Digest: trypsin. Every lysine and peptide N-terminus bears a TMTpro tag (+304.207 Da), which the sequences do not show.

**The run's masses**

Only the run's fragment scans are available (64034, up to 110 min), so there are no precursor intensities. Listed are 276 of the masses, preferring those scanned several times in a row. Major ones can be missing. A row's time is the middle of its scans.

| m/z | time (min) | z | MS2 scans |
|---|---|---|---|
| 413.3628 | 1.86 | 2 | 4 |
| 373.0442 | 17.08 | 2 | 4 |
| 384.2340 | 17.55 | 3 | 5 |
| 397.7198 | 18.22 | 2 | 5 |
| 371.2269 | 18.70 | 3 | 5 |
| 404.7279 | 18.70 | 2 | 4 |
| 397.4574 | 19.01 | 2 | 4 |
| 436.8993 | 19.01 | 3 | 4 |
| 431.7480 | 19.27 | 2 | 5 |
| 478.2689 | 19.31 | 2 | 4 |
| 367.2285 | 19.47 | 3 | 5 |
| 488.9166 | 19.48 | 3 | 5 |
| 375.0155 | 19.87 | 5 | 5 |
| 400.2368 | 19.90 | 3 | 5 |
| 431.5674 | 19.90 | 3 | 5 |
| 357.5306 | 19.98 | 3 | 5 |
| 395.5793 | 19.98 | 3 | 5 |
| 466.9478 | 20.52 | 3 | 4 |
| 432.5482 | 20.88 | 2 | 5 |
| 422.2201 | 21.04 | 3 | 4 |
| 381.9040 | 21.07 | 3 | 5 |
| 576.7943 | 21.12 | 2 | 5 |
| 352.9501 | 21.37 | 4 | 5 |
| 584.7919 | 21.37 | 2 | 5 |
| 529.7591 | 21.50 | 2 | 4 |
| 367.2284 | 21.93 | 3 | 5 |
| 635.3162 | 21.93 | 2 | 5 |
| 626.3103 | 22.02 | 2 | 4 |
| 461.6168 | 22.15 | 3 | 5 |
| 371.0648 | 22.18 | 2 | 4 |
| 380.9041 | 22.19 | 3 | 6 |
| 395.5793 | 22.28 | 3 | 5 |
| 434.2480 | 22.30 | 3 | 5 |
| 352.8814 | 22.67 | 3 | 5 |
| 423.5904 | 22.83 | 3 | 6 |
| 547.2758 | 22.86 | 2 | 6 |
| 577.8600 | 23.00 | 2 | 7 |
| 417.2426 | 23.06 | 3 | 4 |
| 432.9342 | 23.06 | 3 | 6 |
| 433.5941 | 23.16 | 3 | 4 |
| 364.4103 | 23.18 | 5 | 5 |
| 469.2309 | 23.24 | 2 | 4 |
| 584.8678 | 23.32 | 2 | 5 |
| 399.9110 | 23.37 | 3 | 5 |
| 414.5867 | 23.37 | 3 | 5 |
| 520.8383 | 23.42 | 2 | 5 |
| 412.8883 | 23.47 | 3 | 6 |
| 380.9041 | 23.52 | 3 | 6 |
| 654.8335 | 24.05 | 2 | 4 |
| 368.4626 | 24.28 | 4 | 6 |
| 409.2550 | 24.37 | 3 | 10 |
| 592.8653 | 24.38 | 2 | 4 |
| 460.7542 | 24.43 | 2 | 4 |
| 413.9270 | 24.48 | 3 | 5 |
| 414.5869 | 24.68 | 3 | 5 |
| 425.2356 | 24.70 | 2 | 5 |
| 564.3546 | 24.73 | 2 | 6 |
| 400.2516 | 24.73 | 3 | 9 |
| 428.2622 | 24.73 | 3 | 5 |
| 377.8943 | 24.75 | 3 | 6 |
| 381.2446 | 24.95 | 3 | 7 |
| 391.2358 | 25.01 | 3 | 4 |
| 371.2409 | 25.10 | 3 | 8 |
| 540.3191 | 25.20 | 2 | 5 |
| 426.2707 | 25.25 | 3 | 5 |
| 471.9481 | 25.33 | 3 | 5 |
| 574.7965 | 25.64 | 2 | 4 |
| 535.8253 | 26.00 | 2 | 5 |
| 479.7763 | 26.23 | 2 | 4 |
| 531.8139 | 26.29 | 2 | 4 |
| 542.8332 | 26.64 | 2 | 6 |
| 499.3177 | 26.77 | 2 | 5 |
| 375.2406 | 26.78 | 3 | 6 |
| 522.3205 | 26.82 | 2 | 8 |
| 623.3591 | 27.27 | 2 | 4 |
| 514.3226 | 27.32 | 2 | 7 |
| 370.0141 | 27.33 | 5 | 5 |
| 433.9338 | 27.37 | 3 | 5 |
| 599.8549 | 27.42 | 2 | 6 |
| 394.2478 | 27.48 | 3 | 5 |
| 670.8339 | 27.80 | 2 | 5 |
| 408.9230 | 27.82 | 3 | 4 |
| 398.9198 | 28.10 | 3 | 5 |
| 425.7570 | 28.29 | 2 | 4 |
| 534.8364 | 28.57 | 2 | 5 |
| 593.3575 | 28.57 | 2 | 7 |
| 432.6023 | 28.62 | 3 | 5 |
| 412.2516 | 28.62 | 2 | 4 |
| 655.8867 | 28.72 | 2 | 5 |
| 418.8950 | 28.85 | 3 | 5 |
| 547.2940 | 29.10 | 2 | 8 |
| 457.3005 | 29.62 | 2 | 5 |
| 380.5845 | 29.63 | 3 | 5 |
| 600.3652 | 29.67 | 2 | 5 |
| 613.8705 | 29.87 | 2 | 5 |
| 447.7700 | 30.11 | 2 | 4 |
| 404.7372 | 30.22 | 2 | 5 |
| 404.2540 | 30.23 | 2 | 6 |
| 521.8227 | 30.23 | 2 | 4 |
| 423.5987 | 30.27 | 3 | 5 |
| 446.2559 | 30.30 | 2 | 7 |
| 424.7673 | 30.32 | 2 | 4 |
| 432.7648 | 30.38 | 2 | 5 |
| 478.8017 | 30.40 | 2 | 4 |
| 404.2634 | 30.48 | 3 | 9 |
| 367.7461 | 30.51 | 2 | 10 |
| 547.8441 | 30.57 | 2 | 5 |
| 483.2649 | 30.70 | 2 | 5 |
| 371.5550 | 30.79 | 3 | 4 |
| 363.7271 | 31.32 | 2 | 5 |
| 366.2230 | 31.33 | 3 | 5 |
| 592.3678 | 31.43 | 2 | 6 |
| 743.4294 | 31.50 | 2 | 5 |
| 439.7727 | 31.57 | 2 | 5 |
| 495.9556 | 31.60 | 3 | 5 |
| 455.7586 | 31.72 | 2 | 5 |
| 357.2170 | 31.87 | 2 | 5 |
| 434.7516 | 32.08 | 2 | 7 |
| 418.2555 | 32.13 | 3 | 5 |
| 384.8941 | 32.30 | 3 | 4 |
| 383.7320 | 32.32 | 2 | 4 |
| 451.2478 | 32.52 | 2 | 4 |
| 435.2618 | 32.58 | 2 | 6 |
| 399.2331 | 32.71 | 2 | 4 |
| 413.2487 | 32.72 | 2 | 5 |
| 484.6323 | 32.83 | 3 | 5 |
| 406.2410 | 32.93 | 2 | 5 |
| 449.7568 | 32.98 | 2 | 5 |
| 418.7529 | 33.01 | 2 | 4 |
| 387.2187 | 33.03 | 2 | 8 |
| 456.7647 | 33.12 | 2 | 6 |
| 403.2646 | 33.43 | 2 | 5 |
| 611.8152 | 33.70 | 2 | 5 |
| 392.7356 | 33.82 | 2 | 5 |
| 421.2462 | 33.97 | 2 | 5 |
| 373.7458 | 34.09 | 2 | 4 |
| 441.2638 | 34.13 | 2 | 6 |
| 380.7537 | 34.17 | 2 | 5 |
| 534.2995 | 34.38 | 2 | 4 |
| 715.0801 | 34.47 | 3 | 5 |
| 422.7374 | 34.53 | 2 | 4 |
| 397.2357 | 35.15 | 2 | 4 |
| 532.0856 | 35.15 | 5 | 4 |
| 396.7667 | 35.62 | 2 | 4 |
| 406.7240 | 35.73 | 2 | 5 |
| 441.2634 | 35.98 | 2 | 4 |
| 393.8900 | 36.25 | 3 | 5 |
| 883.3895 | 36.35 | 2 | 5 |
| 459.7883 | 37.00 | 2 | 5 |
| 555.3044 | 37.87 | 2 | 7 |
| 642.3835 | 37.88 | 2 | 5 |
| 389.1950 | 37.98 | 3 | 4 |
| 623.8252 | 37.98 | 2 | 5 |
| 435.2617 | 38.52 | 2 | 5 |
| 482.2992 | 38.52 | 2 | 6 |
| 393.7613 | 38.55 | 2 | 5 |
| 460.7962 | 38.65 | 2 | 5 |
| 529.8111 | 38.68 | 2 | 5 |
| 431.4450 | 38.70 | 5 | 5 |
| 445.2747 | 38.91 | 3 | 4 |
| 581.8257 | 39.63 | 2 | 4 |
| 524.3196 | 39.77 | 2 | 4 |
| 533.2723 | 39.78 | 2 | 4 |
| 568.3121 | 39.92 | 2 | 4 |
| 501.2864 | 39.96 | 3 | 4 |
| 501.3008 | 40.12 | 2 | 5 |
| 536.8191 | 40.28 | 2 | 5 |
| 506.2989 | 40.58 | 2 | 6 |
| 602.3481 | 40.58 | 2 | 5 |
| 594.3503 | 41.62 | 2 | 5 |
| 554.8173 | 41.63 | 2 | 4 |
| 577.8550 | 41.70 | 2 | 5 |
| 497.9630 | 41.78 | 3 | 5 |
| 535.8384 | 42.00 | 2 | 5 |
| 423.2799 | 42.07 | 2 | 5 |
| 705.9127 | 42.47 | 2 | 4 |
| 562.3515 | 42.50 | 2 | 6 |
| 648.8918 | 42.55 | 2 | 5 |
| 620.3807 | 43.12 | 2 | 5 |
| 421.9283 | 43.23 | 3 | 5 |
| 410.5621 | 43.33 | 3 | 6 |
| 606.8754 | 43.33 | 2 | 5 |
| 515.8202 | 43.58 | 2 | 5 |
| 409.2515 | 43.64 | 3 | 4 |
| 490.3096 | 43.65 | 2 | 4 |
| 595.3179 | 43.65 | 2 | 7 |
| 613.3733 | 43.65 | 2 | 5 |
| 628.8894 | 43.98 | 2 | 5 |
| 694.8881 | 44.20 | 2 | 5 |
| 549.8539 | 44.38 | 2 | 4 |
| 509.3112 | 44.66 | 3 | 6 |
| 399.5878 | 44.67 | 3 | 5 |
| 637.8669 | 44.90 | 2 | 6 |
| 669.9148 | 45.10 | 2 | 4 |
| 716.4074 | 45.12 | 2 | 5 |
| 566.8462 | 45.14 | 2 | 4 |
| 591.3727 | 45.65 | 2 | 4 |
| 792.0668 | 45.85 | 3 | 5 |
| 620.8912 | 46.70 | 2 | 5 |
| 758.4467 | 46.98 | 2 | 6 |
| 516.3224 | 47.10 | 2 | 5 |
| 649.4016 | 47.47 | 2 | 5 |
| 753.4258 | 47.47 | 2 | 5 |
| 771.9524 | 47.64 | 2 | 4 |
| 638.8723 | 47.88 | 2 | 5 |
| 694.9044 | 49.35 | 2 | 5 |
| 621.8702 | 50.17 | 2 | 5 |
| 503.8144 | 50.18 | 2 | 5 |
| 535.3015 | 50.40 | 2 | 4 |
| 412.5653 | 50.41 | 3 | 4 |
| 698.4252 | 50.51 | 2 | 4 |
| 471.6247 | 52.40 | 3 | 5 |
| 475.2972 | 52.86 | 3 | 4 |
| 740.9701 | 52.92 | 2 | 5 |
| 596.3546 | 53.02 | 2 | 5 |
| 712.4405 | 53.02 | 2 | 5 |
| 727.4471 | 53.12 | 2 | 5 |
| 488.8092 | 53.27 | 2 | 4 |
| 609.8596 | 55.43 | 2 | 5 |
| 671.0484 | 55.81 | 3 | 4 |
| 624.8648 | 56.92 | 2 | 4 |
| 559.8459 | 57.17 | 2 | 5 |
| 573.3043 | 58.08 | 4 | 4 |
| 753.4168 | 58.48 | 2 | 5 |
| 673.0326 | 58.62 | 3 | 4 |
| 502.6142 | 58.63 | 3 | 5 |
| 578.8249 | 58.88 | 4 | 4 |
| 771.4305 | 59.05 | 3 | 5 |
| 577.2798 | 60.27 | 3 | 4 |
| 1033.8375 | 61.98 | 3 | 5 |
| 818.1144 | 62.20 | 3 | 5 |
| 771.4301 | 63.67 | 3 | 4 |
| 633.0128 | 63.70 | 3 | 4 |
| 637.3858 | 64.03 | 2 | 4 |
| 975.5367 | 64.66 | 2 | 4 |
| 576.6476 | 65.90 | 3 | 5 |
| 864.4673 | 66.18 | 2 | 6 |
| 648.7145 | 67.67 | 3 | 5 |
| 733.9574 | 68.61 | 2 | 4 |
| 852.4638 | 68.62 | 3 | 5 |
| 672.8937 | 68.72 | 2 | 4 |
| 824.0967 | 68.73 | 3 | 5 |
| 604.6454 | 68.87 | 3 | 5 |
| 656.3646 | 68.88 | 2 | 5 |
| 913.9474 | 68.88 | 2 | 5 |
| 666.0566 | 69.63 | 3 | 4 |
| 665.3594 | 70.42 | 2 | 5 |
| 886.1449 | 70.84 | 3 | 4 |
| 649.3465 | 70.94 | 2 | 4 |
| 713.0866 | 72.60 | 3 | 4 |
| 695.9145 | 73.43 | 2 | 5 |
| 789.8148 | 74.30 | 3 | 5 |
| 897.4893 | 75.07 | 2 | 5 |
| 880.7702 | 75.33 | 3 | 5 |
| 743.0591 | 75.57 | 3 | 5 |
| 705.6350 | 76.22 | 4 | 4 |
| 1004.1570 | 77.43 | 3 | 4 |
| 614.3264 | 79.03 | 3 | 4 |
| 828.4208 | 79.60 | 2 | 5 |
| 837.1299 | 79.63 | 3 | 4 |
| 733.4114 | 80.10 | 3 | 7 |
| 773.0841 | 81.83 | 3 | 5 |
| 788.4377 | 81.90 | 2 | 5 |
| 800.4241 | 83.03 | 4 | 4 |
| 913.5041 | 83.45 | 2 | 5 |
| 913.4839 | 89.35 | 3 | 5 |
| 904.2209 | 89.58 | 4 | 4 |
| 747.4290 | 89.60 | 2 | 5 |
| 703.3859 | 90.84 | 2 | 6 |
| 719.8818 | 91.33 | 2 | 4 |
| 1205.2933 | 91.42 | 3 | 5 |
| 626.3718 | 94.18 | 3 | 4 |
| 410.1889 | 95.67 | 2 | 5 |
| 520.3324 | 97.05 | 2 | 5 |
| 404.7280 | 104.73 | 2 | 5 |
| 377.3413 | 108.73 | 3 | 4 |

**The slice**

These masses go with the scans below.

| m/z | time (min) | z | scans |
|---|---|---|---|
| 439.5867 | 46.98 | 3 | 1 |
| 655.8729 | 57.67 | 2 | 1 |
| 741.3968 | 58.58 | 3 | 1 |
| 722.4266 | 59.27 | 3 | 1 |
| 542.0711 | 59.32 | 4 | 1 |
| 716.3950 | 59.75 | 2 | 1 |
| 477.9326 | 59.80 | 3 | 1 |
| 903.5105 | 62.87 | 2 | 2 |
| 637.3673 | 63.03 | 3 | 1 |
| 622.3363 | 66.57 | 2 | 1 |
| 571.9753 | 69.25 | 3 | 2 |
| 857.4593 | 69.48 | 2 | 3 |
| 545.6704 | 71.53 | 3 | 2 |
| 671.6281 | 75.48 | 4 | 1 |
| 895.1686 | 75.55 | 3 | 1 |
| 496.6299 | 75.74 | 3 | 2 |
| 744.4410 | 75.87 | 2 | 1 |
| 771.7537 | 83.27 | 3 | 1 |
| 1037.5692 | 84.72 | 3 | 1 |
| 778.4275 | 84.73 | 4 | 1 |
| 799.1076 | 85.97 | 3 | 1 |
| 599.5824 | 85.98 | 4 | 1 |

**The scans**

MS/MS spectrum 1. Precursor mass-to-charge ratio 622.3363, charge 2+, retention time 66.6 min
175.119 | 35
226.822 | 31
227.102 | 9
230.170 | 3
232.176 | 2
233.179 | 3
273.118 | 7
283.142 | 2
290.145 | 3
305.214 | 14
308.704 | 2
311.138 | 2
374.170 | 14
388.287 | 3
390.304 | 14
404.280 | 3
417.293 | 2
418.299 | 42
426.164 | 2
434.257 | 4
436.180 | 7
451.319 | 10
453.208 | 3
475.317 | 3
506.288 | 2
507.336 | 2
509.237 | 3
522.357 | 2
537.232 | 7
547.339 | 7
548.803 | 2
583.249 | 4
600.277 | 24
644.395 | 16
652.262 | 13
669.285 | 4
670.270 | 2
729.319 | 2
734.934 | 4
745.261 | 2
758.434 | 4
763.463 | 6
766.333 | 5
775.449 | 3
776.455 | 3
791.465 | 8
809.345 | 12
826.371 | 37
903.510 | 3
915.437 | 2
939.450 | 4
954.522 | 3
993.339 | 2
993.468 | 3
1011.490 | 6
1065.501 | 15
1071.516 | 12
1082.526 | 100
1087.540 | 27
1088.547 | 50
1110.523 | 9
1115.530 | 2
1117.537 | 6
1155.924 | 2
Candidate: LPEFYDR
Probability correct: 99%
Next best: -
Explained peaks: 175.119 is y1, 273.118 is y2-NH3, 290.145 is y2, 305.214 is whole tag, 374.170 is internal-PEF, 390.304 is a1, 418.299 is b1, 426.164 is internal-FYD, 436.180 is y3-NH3, 453.208 is y3, 537.232 is internal-PEFY, 583.249 is y4-NH3, 600.277 is y4, 644.395 is b3, 652.262 is internal-PEFYD, 729.319 is y5, 763.463 is a4, 791.465 is b4, 809.345 is y6-NH3, 826.371 is y6, 954.522 is b5

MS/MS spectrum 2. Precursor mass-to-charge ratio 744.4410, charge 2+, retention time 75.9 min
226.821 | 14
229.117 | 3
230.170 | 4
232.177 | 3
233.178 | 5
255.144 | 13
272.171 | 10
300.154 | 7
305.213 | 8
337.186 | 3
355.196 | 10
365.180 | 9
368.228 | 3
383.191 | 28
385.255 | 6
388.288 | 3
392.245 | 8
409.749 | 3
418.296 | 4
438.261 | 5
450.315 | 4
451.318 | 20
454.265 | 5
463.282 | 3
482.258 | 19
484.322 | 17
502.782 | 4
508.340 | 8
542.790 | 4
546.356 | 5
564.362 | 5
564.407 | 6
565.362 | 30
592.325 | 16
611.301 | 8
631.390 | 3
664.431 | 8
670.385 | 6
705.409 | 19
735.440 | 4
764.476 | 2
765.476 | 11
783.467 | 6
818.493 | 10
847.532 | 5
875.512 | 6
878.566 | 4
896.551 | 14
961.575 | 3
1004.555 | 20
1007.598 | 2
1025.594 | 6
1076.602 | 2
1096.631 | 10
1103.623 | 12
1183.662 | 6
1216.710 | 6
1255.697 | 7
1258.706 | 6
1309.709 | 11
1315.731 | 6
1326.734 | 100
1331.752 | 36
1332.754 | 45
Candidate: SAEIIGEVLPR
Probability correct: 99%
Next best: -
Explained peaks: 255.144 is y2-NH3, 272.171 is y2, 300.154 is internal-IGE, 305.213 is whole tag, 368.228 is y3-NH3, 385.255 is y3, 392.245 is b1, 463.282 is b2, 484.322 is y4, 592.325 is b3, 670.385 is y6, 705.409 is b4, 735.440 is p-H2O++, 783.467 is y7, 818.493 is b5, 875.512 is b6, 896.551 is y8, 1004.555 is b7, 1025.594 is y9, 1096.631 is y10, 1103.623 is b8, 1216.710 is b9

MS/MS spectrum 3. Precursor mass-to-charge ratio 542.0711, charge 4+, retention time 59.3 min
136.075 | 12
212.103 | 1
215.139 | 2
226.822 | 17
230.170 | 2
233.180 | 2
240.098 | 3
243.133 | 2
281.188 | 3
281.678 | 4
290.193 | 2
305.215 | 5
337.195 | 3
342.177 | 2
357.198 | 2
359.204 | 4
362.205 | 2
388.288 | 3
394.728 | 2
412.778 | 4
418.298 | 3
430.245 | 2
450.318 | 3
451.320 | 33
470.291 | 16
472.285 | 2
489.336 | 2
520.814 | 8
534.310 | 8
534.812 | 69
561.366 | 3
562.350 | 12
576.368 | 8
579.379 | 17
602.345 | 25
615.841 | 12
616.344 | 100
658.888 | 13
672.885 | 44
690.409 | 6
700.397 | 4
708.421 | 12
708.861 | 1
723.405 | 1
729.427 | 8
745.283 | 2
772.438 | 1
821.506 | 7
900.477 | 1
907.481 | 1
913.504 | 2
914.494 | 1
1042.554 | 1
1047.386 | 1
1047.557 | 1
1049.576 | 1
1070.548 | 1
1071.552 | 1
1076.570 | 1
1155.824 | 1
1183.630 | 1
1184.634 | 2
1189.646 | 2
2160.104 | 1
Candidate: SKDEYILEQK
Probability correct: 99%
Next best: -
Explained peaks: 136.075 is immonium Y, 215.139 is internal-LE-CO, 243.133 is internal-LE, 281.678 is y2-NH3++, 290.193 is y2++, 305.215 is whole tag, 412.778 is b2++, 451.320 is y1, 470.291 is b3++, 534.812 is b4++, 561.366 is y2-H2O, 562.350 is y2-NH3, 579.379 is y2, 616.344 is b5++, 672.885 is b6++, 690.409 is y3-H2O, 708.421 is y3, 729.427 is b7++, 821.506 is y4
Probably mixed in: LSAM[+15.9949]EAVEIPSR [z=3] - 359.204 is y3, 472.285 is y4, 576.368 is b3, 700.397 is y6, 723.405 is b4, 900.477 is y8

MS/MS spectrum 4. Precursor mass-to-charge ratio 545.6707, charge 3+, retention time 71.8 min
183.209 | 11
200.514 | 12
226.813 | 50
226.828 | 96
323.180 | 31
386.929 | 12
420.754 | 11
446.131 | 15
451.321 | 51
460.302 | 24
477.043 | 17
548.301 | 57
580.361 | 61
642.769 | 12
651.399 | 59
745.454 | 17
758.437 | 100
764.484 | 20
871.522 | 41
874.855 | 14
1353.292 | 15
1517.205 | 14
Candidate: NEPLLLAEK
Probability correct: 99%
Next best: -
Explained peaks: 451.321 is y1, 548.301 is b2, 580.361 is y2, 651.399 is y3, 758.437 is b4, 764.484 is y4, 871.522 is b5

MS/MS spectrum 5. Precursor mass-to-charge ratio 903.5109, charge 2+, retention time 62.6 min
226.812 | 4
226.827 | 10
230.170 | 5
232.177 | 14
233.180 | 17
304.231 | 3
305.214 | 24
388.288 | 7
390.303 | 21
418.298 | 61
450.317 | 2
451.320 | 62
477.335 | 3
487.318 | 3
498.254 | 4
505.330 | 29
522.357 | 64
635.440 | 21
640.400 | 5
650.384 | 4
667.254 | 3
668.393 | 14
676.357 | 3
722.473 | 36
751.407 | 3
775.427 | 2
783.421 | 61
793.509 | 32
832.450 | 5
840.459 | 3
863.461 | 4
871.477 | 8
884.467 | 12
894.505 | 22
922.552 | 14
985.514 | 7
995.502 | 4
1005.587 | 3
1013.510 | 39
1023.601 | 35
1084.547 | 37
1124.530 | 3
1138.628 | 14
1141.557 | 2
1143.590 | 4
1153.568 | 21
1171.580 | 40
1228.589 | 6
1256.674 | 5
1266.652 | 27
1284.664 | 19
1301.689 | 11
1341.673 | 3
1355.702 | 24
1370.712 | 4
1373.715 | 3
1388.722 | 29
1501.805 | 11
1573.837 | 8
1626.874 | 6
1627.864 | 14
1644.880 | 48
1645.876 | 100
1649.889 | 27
Candidate: LSYDTEASIAK
Probability correct: 99%
Next best: -
Explained peaks: 305.214 is whole tag, 390.303 is a1, 418.298 is b1, 451.320 is y1, 477.335 is a2, 487.318 is b2-H2O, 505.330 is b2, 522.357 is y2, 635.440 is y3, 640.400 is a3, 650.384 is b3-H2O, 668.393 is b3, 722.473 is y4, 783.421 is b4, 793.509 is y5, 884.467 is b5, 894.505 is p-H2O++, 922.552 is y6, 985.514 is a6, 995.502 is b6-H2O, 1005.587 is y7-H2O, 1013.510 is b6, 1023.601 is y7, 1084.547 is b7, 1138.628 is y8, 1143.590 is a8, 1153.568 is b8-H2O, 1171.580 is b8, 1256.674 is a9, 1266.652 is b9-H2O, 1284.664 is b9, 1301.689 is y9, 1355.702 is b10, 1370.712 is y10-H2O, 1388.722 is y10

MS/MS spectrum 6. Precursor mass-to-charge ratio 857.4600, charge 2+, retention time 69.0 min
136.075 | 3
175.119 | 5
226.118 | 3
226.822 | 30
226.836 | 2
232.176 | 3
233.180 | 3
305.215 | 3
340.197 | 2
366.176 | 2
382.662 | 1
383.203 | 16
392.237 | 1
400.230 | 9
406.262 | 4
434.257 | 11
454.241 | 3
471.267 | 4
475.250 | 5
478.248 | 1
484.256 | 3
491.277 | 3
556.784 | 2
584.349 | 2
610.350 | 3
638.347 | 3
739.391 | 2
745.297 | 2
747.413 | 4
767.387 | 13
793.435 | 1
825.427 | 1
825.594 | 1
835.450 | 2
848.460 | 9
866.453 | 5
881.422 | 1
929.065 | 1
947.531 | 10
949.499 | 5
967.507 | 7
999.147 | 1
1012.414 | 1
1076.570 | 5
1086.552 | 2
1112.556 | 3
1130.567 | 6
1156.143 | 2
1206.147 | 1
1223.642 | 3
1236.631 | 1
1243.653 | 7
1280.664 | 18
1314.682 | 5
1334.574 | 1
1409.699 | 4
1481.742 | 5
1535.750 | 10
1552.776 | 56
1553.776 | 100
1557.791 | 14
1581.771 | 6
Candidate: EGFEVTYLAPQR
Probability correct: 99%
Next best: -
Explained peaks: 136.075 is immonium Y, 175.119 is y1, 305.215 is whole tag, 383.203 is y3-NH3, 400.230 is y3, 406.262 is a1, 434.257 is b1, 454.241 is y4-NH3, 471.267 is y4, 491.277 is b2, 584.349 is y5, 610.350 is a3, 638.347 is b3, 739.391 is a4, 747.413 is y6, 767.387 is b4, 848.460 is y7, 866.453 is b5, 947.531 is y8, 949.499 is b6-H2O, 967.507 is b6, 1076.570 is y9, 1112.556 is b7-H2O, 1130.567 is b7, 1223.642 is y10, 1243.653 is b8, 1280.664 is y11, 1314.682 is b9

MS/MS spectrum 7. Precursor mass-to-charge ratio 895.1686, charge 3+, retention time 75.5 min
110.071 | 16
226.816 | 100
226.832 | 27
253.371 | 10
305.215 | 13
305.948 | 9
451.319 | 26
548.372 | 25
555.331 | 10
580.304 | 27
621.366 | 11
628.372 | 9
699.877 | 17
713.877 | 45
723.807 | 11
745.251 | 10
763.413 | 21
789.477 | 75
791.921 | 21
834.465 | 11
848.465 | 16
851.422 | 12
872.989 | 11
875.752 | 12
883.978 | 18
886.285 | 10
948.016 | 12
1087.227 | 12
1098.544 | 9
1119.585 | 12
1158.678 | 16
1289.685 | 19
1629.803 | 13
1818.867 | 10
Candidate: VTQLDEELGHVGLAQPGSPK
Probability correct: 99%
Next best: -
Explained peaks: 110.071 is immonium H, 305.215 is whole tag, 451.319 is y1, 548.372 is y2, 713.877 is b10++, 763.413 is b11++, 789.477 is y5, 791.921 is b12++, 848.465 is b13++, 883.978 is b14++, 948.016 is b15++, 1119.585 is b7, 1158.678 is y9, 1289.685 is b9

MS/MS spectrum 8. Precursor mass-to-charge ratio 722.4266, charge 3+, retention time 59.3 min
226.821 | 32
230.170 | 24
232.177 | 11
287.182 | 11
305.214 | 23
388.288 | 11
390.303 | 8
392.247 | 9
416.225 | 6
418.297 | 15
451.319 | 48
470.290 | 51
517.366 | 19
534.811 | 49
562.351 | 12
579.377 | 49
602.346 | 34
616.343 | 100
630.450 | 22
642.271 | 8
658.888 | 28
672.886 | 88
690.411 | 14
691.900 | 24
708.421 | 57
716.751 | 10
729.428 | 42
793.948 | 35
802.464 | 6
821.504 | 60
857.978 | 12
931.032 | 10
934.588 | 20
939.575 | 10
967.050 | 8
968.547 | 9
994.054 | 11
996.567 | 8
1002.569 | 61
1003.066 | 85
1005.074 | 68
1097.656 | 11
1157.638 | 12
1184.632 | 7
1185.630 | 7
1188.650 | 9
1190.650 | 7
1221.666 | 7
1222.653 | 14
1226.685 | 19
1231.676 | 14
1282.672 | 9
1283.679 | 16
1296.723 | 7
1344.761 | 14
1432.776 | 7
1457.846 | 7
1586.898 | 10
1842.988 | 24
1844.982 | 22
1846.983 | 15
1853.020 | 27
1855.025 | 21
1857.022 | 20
The same neutral mass as scan 3, in a different charge state and at about the same time. Shared peaks include that scan's b4++, b5++, b6++, b7++, y1, y2, y3 and y4.
Candidate: SKDEYILEQK
Probability correct: 99%
Next best: -
Explained peaks: 305.214 is whole tag, 392.247 is b1, 451.319 is y1, 470.290 is b3++, 534.811 is b4++, 562.351 is y2-NH3, 579.377 is y2, 616.343 is b5++, 672.886 is b6++, 690.411 is y3-H2O, 708.421 is y3, 716.751 is p-NH3+++, 729.428 is b7++, 793.948 is b8++, 821.504 is y4, 857.978 is b9++, 934.588 is y5, 939.575 is b3, 1097.656 is y6, 1226.685 is y7, 1231.676 is b5, 1344.761 is b6, 1457.846 is b7, 1586.898 is b8

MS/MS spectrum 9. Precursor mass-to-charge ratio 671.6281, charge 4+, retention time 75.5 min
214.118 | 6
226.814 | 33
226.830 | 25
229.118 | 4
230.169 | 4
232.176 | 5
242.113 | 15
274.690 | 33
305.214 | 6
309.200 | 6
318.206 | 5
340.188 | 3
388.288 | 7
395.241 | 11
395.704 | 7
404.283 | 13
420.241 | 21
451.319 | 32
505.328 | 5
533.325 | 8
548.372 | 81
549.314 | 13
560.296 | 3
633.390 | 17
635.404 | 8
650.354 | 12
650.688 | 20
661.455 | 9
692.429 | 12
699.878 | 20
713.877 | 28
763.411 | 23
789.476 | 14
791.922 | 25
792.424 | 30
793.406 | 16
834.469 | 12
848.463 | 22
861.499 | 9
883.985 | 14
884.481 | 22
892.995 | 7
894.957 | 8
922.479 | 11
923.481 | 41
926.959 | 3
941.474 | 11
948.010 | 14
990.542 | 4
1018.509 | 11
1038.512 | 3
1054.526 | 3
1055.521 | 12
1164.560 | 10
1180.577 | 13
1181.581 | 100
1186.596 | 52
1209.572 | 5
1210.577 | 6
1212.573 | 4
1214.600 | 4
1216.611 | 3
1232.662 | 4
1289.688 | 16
The same neutral mass as scan 7, in a different charge state and at about the same time. Recurring here: that scan's b11++, b12++, b13++, b14++, b15++, y1, y2 and y5.
Candidate: VTQLDEELGHVGLAQPGSPK
Probability correct: 99%
Next best: -
Explained peaks: 242.113 is internal-PGS, 274.690 is y2++, 305.214 is whole tag, 309.200 is y3-H2O++, 318.206 is y3++, 395.241 is y5++, 404.283 is b1, 451.319 is y1, 505.328 is b2, 548.372 is y2, 633.390 is b3, 635.404 is y3, 692.429 is y4, 713.877 is b10++, 763.411 is b11++, 789.476 is y5, 791.922 is b12++, 792.424 is b12++ M+1, 848.463 is b13++, 861.499 is b5, 883.985 is b14++, 884.481 is b14++ M+1, 948.010 is b15++, 990.542 is b6, 1232.662 is b8, 1289.688 is b9

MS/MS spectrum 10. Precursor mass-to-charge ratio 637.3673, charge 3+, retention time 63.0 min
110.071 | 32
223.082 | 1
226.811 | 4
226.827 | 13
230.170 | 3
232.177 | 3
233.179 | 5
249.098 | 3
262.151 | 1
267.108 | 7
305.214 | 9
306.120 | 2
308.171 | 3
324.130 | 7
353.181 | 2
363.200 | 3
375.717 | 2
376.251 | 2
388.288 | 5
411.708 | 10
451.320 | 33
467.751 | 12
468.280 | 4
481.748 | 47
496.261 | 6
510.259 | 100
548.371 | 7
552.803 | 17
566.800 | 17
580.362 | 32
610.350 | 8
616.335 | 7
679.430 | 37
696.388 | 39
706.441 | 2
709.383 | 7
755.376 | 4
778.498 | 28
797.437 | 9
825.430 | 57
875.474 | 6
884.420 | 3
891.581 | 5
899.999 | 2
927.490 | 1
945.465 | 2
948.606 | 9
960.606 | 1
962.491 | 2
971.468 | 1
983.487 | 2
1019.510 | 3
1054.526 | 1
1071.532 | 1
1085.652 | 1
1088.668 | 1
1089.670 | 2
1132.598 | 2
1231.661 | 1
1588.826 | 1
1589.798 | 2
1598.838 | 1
Candidate: YLDEHGIVVEK
Probability correct: 99%
Next best: -
Explained peaks: 110.071 is immonium H, 249.098 is internal-EH-H2O, 267.108 is internal-EH, 305.214 is whole tag, 306.120 is internal-EHG-H2O, 308.171 is internal-HGI, 324.130 is internal-EHG, 451.320 is y1, 468.280 is b1, 481.748 is b5++, 510.259 is b6++, 566.800 is b7++, 580.362 is y2, 616.335 is b8++, 679.430 is y3, 696.388 is b3, 778.498 is y4, 797.437 is a4, 825.430 is b4, 891.581 is y5, 948.606 is y6, 962.491 is b5, 1019.510 is b6, 1132.598 is b7, 1231.661 is b8
Probably mixed in: AAFDFAVEHQSVER [z=3] - 709.383 is b4, 755.376 is y6, 884.420 is y7, 927.490 is b6, 983.487 is y8, 1054.526 is y9

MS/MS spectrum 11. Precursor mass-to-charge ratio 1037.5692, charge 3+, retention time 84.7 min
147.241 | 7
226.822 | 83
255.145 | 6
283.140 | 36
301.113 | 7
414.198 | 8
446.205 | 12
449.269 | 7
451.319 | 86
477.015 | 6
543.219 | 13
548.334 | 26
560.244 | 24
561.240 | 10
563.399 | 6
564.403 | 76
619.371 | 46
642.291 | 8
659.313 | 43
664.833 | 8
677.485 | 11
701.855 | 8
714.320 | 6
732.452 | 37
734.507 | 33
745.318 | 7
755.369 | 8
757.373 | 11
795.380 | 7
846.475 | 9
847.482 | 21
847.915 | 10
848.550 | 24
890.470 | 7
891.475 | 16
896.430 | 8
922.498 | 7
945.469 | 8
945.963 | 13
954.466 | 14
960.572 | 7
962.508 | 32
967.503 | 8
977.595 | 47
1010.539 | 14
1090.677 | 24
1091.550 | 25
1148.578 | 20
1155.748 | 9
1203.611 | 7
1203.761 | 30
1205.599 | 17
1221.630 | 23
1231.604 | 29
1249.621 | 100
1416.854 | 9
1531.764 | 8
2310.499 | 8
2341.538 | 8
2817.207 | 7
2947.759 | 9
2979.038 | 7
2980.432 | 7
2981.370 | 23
Candidate: GSVAIDDEGTPGQYNVLIENGILK
Probability correct: 99%
Next best: -
Explained peaks: 283.140 is internal-PGQ, 301.113 is internal-ENG, 414.198 is internal-IENG, 446.205 is internal-PGQY, 449.269 is b2, 451.319 is y1, 548.334 is b3, 560.244 is internal-PGQYN, 564.403 is y2, 619.371 is b4, 659.313 is internal-PGQYNV, 677.485 is y3, 732.452 is b5, 734.507 is y4, 847.482 is b6, 848.550 is y5, 960.572 is y6-NH3, 962.508 is b7, 977.595 is y6, 1090.677 is y7, 1091.550 is b8, 1148.578 is b9, 1203.761 is y8, 1221.630 is a10, 1231.604 is b10-H2O, 1249.621 is b10, 1531.764 is b13

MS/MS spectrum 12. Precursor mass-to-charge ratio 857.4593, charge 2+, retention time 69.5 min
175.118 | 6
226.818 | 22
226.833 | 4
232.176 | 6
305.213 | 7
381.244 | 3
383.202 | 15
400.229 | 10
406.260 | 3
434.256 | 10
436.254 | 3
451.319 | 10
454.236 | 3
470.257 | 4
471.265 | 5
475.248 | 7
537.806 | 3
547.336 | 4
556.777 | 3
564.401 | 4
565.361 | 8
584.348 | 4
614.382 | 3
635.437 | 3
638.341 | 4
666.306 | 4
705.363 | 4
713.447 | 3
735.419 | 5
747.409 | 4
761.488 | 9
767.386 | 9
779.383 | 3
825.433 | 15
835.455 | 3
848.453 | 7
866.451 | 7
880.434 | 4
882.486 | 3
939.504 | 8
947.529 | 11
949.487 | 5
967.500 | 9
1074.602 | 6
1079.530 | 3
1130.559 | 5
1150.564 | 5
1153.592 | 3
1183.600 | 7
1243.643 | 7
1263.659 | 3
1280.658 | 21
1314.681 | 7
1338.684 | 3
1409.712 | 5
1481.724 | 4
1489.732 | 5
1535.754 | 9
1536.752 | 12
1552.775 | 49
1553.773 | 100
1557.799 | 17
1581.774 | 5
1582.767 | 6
Same precursor as scan 6. Recurring here: scan 6's y1, y3, y4, y5, y6, y7, y8 and y11.
Candidate: EGFEVTYLAPQR
Probability correct: 99%
Next best: -
Explained peaks: 175.118 is y1, 305.213 is whole tag, 383.202 is y3-NH3, 400.229 is y3, 406.260 is a1, 434.256 is b1, 454.236 is y4-NH3, 471.265 is y4, 584.348 is y5, 638.341 is b3, 747.409 is y6, 767.386 is b4, 848.453 is y7, 866.451 is b5, 939.504 is a6, 947.529 is y8, 949.487 is b6-H2O, 967.500 is b6, 1130.559 is b7, 1243.643 is b8, 1280.658 is y11, 1314.681 is b9

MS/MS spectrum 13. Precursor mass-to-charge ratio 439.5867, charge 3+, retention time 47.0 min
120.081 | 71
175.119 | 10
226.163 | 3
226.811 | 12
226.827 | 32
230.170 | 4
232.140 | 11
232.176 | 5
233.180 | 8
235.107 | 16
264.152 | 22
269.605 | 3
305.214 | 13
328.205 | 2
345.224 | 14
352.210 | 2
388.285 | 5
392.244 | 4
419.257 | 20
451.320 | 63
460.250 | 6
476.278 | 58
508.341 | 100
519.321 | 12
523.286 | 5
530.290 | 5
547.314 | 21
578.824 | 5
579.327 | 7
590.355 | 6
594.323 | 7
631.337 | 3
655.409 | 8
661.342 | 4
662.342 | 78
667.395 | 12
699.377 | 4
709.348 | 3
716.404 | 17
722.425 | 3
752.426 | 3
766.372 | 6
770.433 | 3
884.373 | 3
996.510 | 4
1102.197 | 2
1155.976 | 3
Candidate: NGADFGK
Probability correct: 99%
Next best: -
Explained peaks: 120.081 is immonium F, 226.163 is y1++, 305.214 is whole tag, 328.205 is y3++, 419.257 is b1, 451.320 is y1, 476.278 is b2, 508.341 is y2, 519.321 is a3, 530.290 is b3-NH3, 547.314 is b3, 655.409 is y3, 662.342 is b4, 752.426 is y4-H2O, 770.433 is y4

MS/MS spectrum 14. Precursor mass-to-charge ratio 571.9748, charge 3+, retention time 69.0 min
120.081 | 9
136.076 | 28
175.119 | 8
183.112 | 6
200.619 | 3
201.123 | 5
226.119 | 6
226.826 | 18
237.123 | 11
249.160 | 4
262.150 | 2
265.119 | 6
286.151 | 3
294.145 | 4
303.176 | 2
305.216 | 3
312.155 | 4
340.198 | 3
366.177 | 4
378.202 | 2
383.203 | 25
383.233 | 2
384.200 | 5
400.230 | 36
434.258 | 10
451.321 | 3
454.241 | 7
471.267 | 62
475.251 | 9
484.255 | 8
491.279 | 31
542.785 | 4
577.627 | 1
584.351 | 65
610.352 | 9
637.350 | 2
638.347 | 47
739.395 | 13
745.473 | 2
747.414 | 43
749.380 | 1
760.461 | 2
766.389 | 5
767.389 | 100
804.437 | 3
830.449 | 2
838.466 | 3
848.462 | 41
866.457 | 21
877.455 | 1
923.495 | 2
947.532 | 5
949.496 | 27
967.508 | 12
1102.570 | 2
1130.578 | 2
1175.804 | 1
The same neutral mass as scan 12, in a different charge state. Recurring here: scan 12's b7, y1, y3, y4, y5, y6, y7 and y8.
Candidate: EGFEVTYLAPQR
Probability correct: 99%
Next best: -
Explained peaks: 120.081 is immonium F, 136.076 is immonium Y, 175.119 is y1, 183.112 is internal-VT-H2O, 200.619 is y3++, 201.123 is internal-VT, 226.119 is internal-PQ, 237.123 is internal-TY-CO, 265.119 is internal-TY, 286.151 is y2-NH3, 303.176 is y2, 305.216 is whole tag, 378.202 is internal-TYL, 383.203 is y3-NH3, 400.230 is y3, 434.258 is b1, 454.241 is y4-NH3, 471.267 is y4, 491.279 is b2, 584.351 is y5, 610.352 is a3, 638.347 is b3, 739.395 is a4, 747.414 is y6, 749.380 is b4-H2O, 767.389 is b4, 830.449 is y7-H2O, 838.466 is a5, 848.462 is y7, 866.457 is b5, 947.532 is y8, 949.496 is b6-H2O, 967.508 is b6, 1102.570 is a7, 1130.578 is b7

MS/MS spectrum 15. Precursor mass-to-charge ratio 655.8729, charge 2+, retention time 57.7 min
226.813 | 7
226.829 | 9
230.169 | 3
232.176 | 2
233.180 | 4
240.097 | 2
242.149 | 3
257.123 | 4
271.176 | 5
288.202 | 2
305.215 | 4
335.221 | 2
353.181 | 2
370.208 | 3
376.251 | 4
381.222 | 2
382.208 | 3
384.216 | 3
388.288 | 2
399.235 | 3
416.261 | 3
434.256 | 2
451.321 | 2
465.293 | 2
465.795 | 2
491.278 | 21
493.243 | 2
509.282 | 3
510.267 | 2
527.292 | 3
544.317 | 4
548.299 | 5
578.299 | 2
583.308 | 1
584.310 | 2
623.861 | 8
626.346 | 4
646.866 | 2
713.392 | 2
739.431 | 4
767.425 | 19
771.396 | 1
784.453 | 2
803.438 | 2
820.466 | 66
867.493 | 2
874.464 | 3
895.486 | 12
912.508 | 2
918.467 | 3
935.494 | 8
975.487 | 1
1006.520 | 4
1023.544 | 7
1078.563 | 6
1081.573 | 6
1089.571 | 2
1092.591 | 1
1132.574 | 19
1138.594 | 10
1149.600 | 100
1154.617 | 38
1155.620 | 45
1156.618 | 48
Candidate: ADYIQQLR
Probability correct: 99%
Next best: -
Explained peaks: 271.176 is y2-NH3, 288.202 is y2, 305.215 is whole tag, 370.208 is internal-IQQ, 376.251 is b1, 399.235 is y3-NH3, 416.261 is y3, 491.278 is b2, 527.292 is y4-NH3, 544.317 is y4, 626.346 is a3, 646.866 is p-H2O++, 739.431 is a4, 767.425 is b4, 803.438 is y6-NH3, 820.466 is y6, 867.493 is a5, 895.486 is b5, 918.467 is y7-NH3, 935.494 is y7, 1006.520 is b6-NH3, 1023.544 is b6

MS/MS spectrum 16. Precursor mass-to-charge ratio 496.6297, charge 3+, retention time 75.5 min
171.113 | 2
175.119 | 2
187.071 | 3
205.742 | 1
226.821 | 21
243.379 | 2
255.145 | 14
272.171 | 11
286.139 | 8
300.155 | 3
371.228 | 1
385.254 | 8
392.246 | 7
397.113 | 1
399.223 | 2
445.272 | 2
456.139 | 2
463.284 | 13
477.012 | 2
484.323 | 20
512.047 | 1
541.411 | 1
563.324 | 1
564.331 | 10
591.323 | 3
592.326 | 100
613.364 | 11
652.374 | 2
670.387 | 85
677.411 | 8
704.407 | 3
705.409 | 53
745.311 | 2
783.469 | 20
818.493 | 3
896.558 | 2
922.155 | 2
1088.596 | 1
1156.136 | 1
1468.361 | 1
The same neutral mass as scan 2, at another charge and at about the same time. Shared peaks include that scan's b4, b5, y2, y3, y4, y6, y7 and y8.
Candidate: SAEIIGEVLPR
Probability correct: 99%
Next best: -
Explained peaks: 171.113 is internal-IG, 175.119 is y1, 187.071 is internal-GE, 255.145 is y2-NH3, 272.171 is y2, 286.139 is internal-GEV, 300.155 is internal-IGE, 385.254 is y3, 392.246 is b1, 399.223 is internal-IGEV, 445.272 is b2-H2O, 463.284 is b2, 484.323 is y4, 564.331 is a3, 592.326 is b3, 613.364 is y5, 652.374 is y6-H2O, 670.387 is y6, 677.411 is a4, 705.409 is b4, 783.469 is y7, 818.493 is b5, 896.558 is y8

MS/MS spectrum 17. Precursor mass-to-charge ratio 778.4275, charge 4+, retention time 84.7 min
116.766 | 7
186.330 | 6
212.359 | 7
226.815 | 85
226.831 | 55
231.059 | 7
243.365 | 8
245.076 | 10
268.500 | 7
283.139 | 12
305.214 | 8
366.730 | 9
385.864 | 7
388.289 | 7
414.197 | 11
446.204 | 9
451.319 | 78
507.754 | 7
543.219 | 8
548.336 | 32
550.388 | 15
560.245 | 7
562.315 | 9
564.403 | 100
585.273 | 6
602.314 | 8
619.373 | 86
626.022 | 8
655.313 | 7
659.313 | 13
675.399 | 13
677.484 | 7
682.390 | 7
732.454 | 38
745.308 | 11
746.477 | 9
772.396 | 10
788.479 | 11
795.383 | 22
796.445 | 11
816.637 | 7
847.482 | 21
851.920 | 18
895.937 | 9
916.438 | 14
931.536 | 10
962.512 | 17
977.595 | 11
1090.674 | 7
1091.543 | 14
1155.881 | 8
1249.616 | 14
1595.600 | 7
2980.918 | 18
Same neutral mass as scan 11, at another charge and at about the same time. Recurring here: that scan's b7, b8, b10, y1, y2, y3, y6 and y7.
Candidate: GSVAIDDEGTPGQYNVLIENGILK
Probability correct: 99%
Next best: -
Explained peaks: 231.059 is internal-DD, 245.076 is internal-DE, 283.139 is internal-PGQ, 305.214 is whole tag, 414.197 is internal-IENG, 446.204 is internal-PGQY, 451.319 is y1, 548.336 is b3, 560.245 is internal-PGQYN, 564.403 is y2, 619.373 is b4, 659.313 is internal-PGQYNV, 677.484 is y3, 732.454 is b5, 847.482 is b6, 931.536 is y14++, 962.512 is b7, 977.595 is y6, 1090.674 is y7, 1091.543 is b8, 1249.616 is b10

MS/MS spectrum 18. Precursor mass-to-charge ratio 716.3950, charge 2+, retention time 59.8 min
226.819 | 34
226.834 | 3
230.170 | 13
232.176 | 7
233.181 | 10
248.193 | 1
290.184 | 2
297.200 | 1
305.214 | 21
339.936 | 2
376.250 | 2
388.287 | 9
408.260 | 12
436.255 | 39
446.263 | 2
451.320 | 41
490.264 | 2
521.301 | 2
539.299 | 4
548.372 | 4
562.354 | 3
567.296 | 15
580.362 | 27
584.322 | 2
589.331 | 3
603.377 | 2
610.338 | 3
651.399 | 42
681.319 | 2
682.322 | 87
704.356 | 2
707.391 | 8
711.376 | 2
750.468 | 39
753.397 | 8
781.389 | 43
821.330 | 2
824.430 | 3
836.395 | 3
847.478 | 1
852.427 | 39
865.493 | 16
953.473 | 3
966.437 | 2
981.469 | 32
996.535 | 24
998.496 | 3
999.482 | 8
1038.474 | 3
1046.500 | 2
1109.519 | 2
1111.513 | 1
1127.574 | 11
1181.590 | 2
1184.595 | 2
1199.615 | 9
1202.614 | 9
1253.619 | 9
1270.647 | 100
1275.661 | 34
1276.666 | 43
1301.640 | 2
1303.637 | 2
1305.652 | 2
Candidate: MMDVAEK
Probability correct: 99%
Next best: -
Explained peaks: 305.214 is whole tag, 408.260 is a1, 436.255 is b1, 451.320 is y1, 539.299 is a2, 562.354 is y2-H2O, 567.296 is b2, 580.362 is y2, 651.399 is y3, 682.322 is b3, 707.391 is p-H2O++, 750.468 is y4, 753.397 is a4, 781.389 is b4, 824.430 is a5, 847.478 is y5-H2O, 852.427 is b5, 865.493 is y5, 953.473 is a6, 981.469 is b6, 996.535 is y6

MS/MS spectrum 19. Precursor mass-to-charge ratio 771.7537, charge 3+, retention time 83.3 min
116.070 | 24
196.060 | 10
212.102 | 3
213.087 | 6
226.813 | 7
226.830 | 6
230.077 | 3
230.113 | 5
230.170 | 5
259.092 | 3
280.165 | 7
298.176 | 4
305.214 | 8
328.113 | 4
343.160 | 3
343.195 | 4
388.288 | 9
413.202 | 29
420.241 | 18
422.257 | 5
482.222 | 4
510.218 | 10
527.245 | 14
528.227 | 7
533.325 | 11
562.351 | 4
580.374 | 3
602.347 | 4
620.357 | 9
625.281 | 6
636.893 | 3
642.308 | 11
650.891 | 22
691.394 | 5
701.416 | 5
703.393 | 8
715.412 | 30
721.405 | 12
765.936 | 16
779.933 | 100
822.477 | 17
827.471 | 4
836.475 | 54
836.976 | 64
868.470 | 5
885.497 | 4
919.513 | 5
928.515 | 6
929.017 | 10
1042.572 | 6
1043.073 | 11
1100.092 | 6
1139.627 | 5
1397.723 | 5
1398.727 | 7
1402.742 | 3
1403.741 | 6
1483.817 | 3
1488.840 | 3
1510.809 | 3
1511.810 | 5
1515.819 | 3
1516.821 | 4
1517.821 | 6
Candidate: DISTFKEELPSLDNP
Probability correct: 99%
Next best: -
Explained peaks: 116.070 is y1, 212.102 is y2-H2O, 213.087 is y2-NH3, 230.077 is internal-DN, 230.113 is y2, 259.092 is internal-EE, 280.165 is internal-LPS-H2O, 298.176 is internal-LPS, 305.214 is whole tag, 328.113 is y3-NH3, 343.160 is internal-LDN, 413.202 is internal-PSLD, 420.241 is b1, 527.245 is y5-H2O, 528.227 is y5-NH3, 533.325 is b2, 562.351 is internal-KE, 580.374 is internal-FK, 602.347 is b3-H2O, 620.357 is b3, 625.281 is y6-NH3, 642.308 is y6, 650.891 is b6++, 691.394 is internal-KEE, 703.393 is b4-H2O, 715.412 is b7++, 721.405 is b4, 779.933 is b8++, 827.471 is b9-H2O++, 836.475 is b9++, 836.976 is b9++ M+1, 868.470 is b5, 919.513 is b11-H2O++, 928.515 is b11++, 929.017 is b11++ M+1, 1042.572 is b13++, 1043.073 is b13++ M+1

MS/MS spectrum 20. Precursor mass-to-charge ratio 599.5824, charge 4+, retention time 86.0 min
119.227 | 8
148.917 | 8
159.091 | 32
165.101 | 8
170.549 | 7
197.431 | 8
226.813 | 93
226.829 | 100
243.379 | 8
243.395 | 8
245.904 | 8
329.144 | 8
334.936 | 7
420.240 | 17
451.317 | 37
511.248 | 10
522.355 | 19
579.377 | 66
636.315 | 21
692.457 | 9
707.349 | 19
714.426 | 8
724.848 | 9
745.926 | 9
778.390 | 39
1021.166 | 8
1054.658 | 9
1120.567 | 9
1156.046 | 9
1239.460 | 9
Candidate: N[+0.9840]SEAAWGVAQEAIAIGAK
Probability correct: 99%
Next best: -
Explained peaks: 159.091 is immonium W, 329.144 is internal-AQE, 420.240 is b1, 451.317 is y1, 522.355 is y2, 579.377 is y3, 636.315 is b3, 692.457 is y4, 707.349 is b4, 778.390 is b5, 1120.567 is b8

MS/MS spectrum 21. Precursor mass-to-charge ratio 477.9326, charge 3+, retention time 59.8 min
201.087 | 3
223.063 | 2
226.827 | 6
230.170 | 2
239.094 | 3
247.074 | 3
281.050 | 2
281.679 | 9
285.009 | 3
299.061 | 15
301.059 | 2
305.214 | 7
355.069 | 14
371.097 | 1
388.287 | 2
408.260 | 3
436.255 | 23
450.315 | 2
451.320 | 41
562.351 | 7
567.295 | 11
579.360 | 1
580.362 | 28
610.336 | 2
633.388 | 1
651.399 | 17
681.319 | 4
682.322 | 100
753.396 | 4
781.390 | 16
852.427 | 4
The same neutral mass as scan 18, in a different charge state and at about the same time. The peaks in common include scan 18's b1, b2, b3, b4, b5, y1, y2 and y3.
Candidate: MMDVAEK
Probability correct: 99%
Next best: -
Explained peaks: 201.087 is internal-AE, 247.074 is internal-MD, 281.679 is y2-H2O++, 305.214 is whole tag, 408.260 is a1, 436.255 is b1, 451.320 is y1, 562.351 is y2-H2O, 567.295 is b2, 580.362 is y2, 633.388 is y3-H2O, 651.399 is y3, 682.322 is b3, 753.396 is a4, 781.390 is b4, 852.427 is b5

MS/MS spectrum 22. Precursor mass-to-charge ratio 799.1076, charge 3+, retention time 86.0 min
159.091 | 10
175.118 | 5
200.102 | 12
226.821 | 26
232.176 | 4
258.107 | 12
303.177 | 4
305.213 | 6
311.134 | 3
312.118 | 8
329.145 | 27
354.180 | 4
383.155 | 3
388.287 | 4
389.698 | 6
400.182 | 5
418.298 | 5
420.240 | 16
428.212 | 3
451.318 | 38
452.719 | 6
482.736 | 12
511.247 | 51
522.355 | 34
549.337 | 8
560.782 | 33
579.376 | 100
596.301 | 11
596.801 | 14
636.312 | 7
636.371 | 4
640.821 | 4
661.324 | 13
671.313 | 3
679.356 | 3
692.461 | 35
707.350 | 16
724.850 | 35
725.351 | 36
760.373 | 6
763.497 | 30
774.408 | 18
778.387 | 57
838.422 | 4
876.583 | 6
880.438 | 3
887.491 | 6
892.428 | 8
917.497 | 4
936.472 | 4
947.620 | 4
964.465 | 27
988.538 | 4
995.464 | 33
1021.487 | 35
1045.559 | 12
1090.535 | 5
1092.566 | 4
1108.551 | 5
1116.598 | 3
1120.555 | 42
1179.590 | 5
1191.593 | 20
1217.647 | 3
The same neutral mass as scan 20, at another charge and at about the same time. The peaks in common include that scan's b3, b4, b5, b8, y1, y2, y3 and y4.
Candidate: N[+0.9840]SEAAWGVAQEAIAIGAK
Probability correct: 99%
Next best: -
Explained peaks: 159.091 is immonium W, 200.102 is internal-AQ, 258.107 is internal-QE, 305.213 is whole tag, 311.134 is internal-AQE-H2O, 329.145 is internal-AQE, 400.182 is internal-AQEA, 420.240 is b1, 428.212 is internal-VAQE, 451.318 is y1, 522.355 is y2, 579.376 is y3, 636.312 is b3, 679.356 is a4, 692.461 is y4, 707.350 is b4, 760.373 is b5-H2O, 763.497 is y5, 778.387 is b5, 876.583 is y6, 936.472 is a6, 947.620 is y7, 964.465 is b6, 988.538 is y17++, 1021.487 is b7, 1092.566 is a8, 1120.555 is b8, 1191.593 is b9

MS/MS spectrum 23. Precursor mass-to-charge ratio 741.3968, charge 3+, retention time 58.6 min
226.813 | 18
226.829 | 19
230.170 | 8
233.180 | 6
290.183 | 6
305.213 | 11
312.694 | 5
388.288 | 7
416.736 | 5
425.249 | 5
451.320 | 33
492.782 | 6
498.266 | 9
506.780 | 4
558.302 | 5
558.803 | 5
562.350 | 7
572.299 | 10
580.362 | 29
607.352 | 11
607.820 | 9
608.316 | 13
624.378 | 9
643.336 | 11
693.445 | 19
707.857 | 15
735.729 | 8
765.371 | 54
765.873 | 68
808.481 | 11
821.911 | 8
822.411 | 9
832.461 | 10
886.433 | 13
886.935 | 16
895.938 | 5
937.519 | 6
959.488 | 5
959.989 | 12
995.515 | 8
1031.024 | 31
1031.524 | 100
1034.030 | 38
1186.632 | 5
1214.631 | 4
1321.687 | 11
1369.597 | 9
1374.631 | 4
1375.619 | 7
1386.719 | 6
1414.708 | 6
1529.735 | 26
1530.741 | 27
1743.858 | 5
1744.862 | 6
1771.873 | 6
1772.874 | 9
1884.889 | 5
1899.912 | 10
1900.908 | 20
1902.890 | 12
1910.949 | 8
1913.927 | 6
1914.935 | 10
Candidate: YRPQYMAAEDIEK
Probability correct: 99%
Next best: -
Explained peaks: 305.213 is whole tag, 312.694 is b2++, 416.736 is b4-NH3++, 425.249 is b4++, 451.320 is y1, 498.266 is b5-NH3++, 506.780 is b5++, 562.350 is y2-H2O, 572.299 is b6++, 580.362 is y2, 607.352 is b2-NH3, 607.820 is b7++, 608.316 is b7++ M+1, 624.378 is b2, 643.336 is b8++, 693.445 is y3, 707.857 is b9++, 765.371 is b10++, 765.873 is b10++ M+1, 821.911 is b11++, 822.411 is b11++ M+1, 832.461 is b4-NH3, 886.433 is b12++, 886.935 is b12++ M+1, 937.519 is y5, 1186.632 is a7, 1214.631 is b7, 1386.719 is a9, 1414.708 is b9, 1529.735 is b10, 1530.741 is b10 M+1, 1743.858 is a12, 1744.862 is a12 M+1, 1771.873 is b12, 1772.874 is b12 M+1

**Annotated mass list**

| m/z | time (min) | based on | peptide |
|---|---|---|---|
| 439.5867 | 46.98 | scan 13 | NGADFGK |
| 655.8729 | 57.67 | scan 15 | ADYIQQLR |
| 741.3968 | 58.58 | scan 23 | YRPQYMAAEDIEK |
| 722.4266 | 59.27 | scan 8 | SKDEYILEQK |
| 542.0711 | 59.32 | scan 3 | SKDEYILEQK |
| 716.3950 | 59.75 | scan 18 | MMDVAEK |
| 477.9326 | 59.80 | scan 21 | MMDVAEK |
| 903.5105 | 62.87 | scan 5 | LSYDTEASIAK |
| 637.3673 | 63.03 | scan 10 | YLDEHGIVVEK |
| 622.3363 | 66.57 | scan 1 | LPEFYDR |
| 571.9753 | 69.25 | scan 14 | EGFEVTYLAPQR |
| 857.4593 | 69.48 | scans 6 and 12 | EGFEVTYLAPQR |
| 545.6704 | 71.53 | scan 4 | NEPLLLAEK |
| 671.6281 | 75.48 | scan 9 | VTQLDEELGHVGLAQPGSPK |
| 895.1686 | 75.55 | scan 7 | VTQLDEELGHVGLAQPGSPK |
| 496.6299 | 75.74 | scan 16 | SAEIIGEVLPR |
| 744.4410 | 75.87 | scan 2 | SAEIIGEVLPR |
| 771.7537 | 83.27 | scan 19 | DISTFKEELPSLDNP |
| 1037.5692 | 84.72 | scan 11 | GSVAIDDEGTPGQYNVLIENGILK |
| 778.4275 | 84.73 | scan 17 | GSVAIDDEGTPGQYNVLIENGILK |
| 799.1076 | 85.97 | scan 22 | N[+0.9840]SEAAWGVAQEAIAIGAK |
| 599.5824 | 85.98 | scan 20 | N[+0.9840]SEAAWGVAQEAIAIGAK |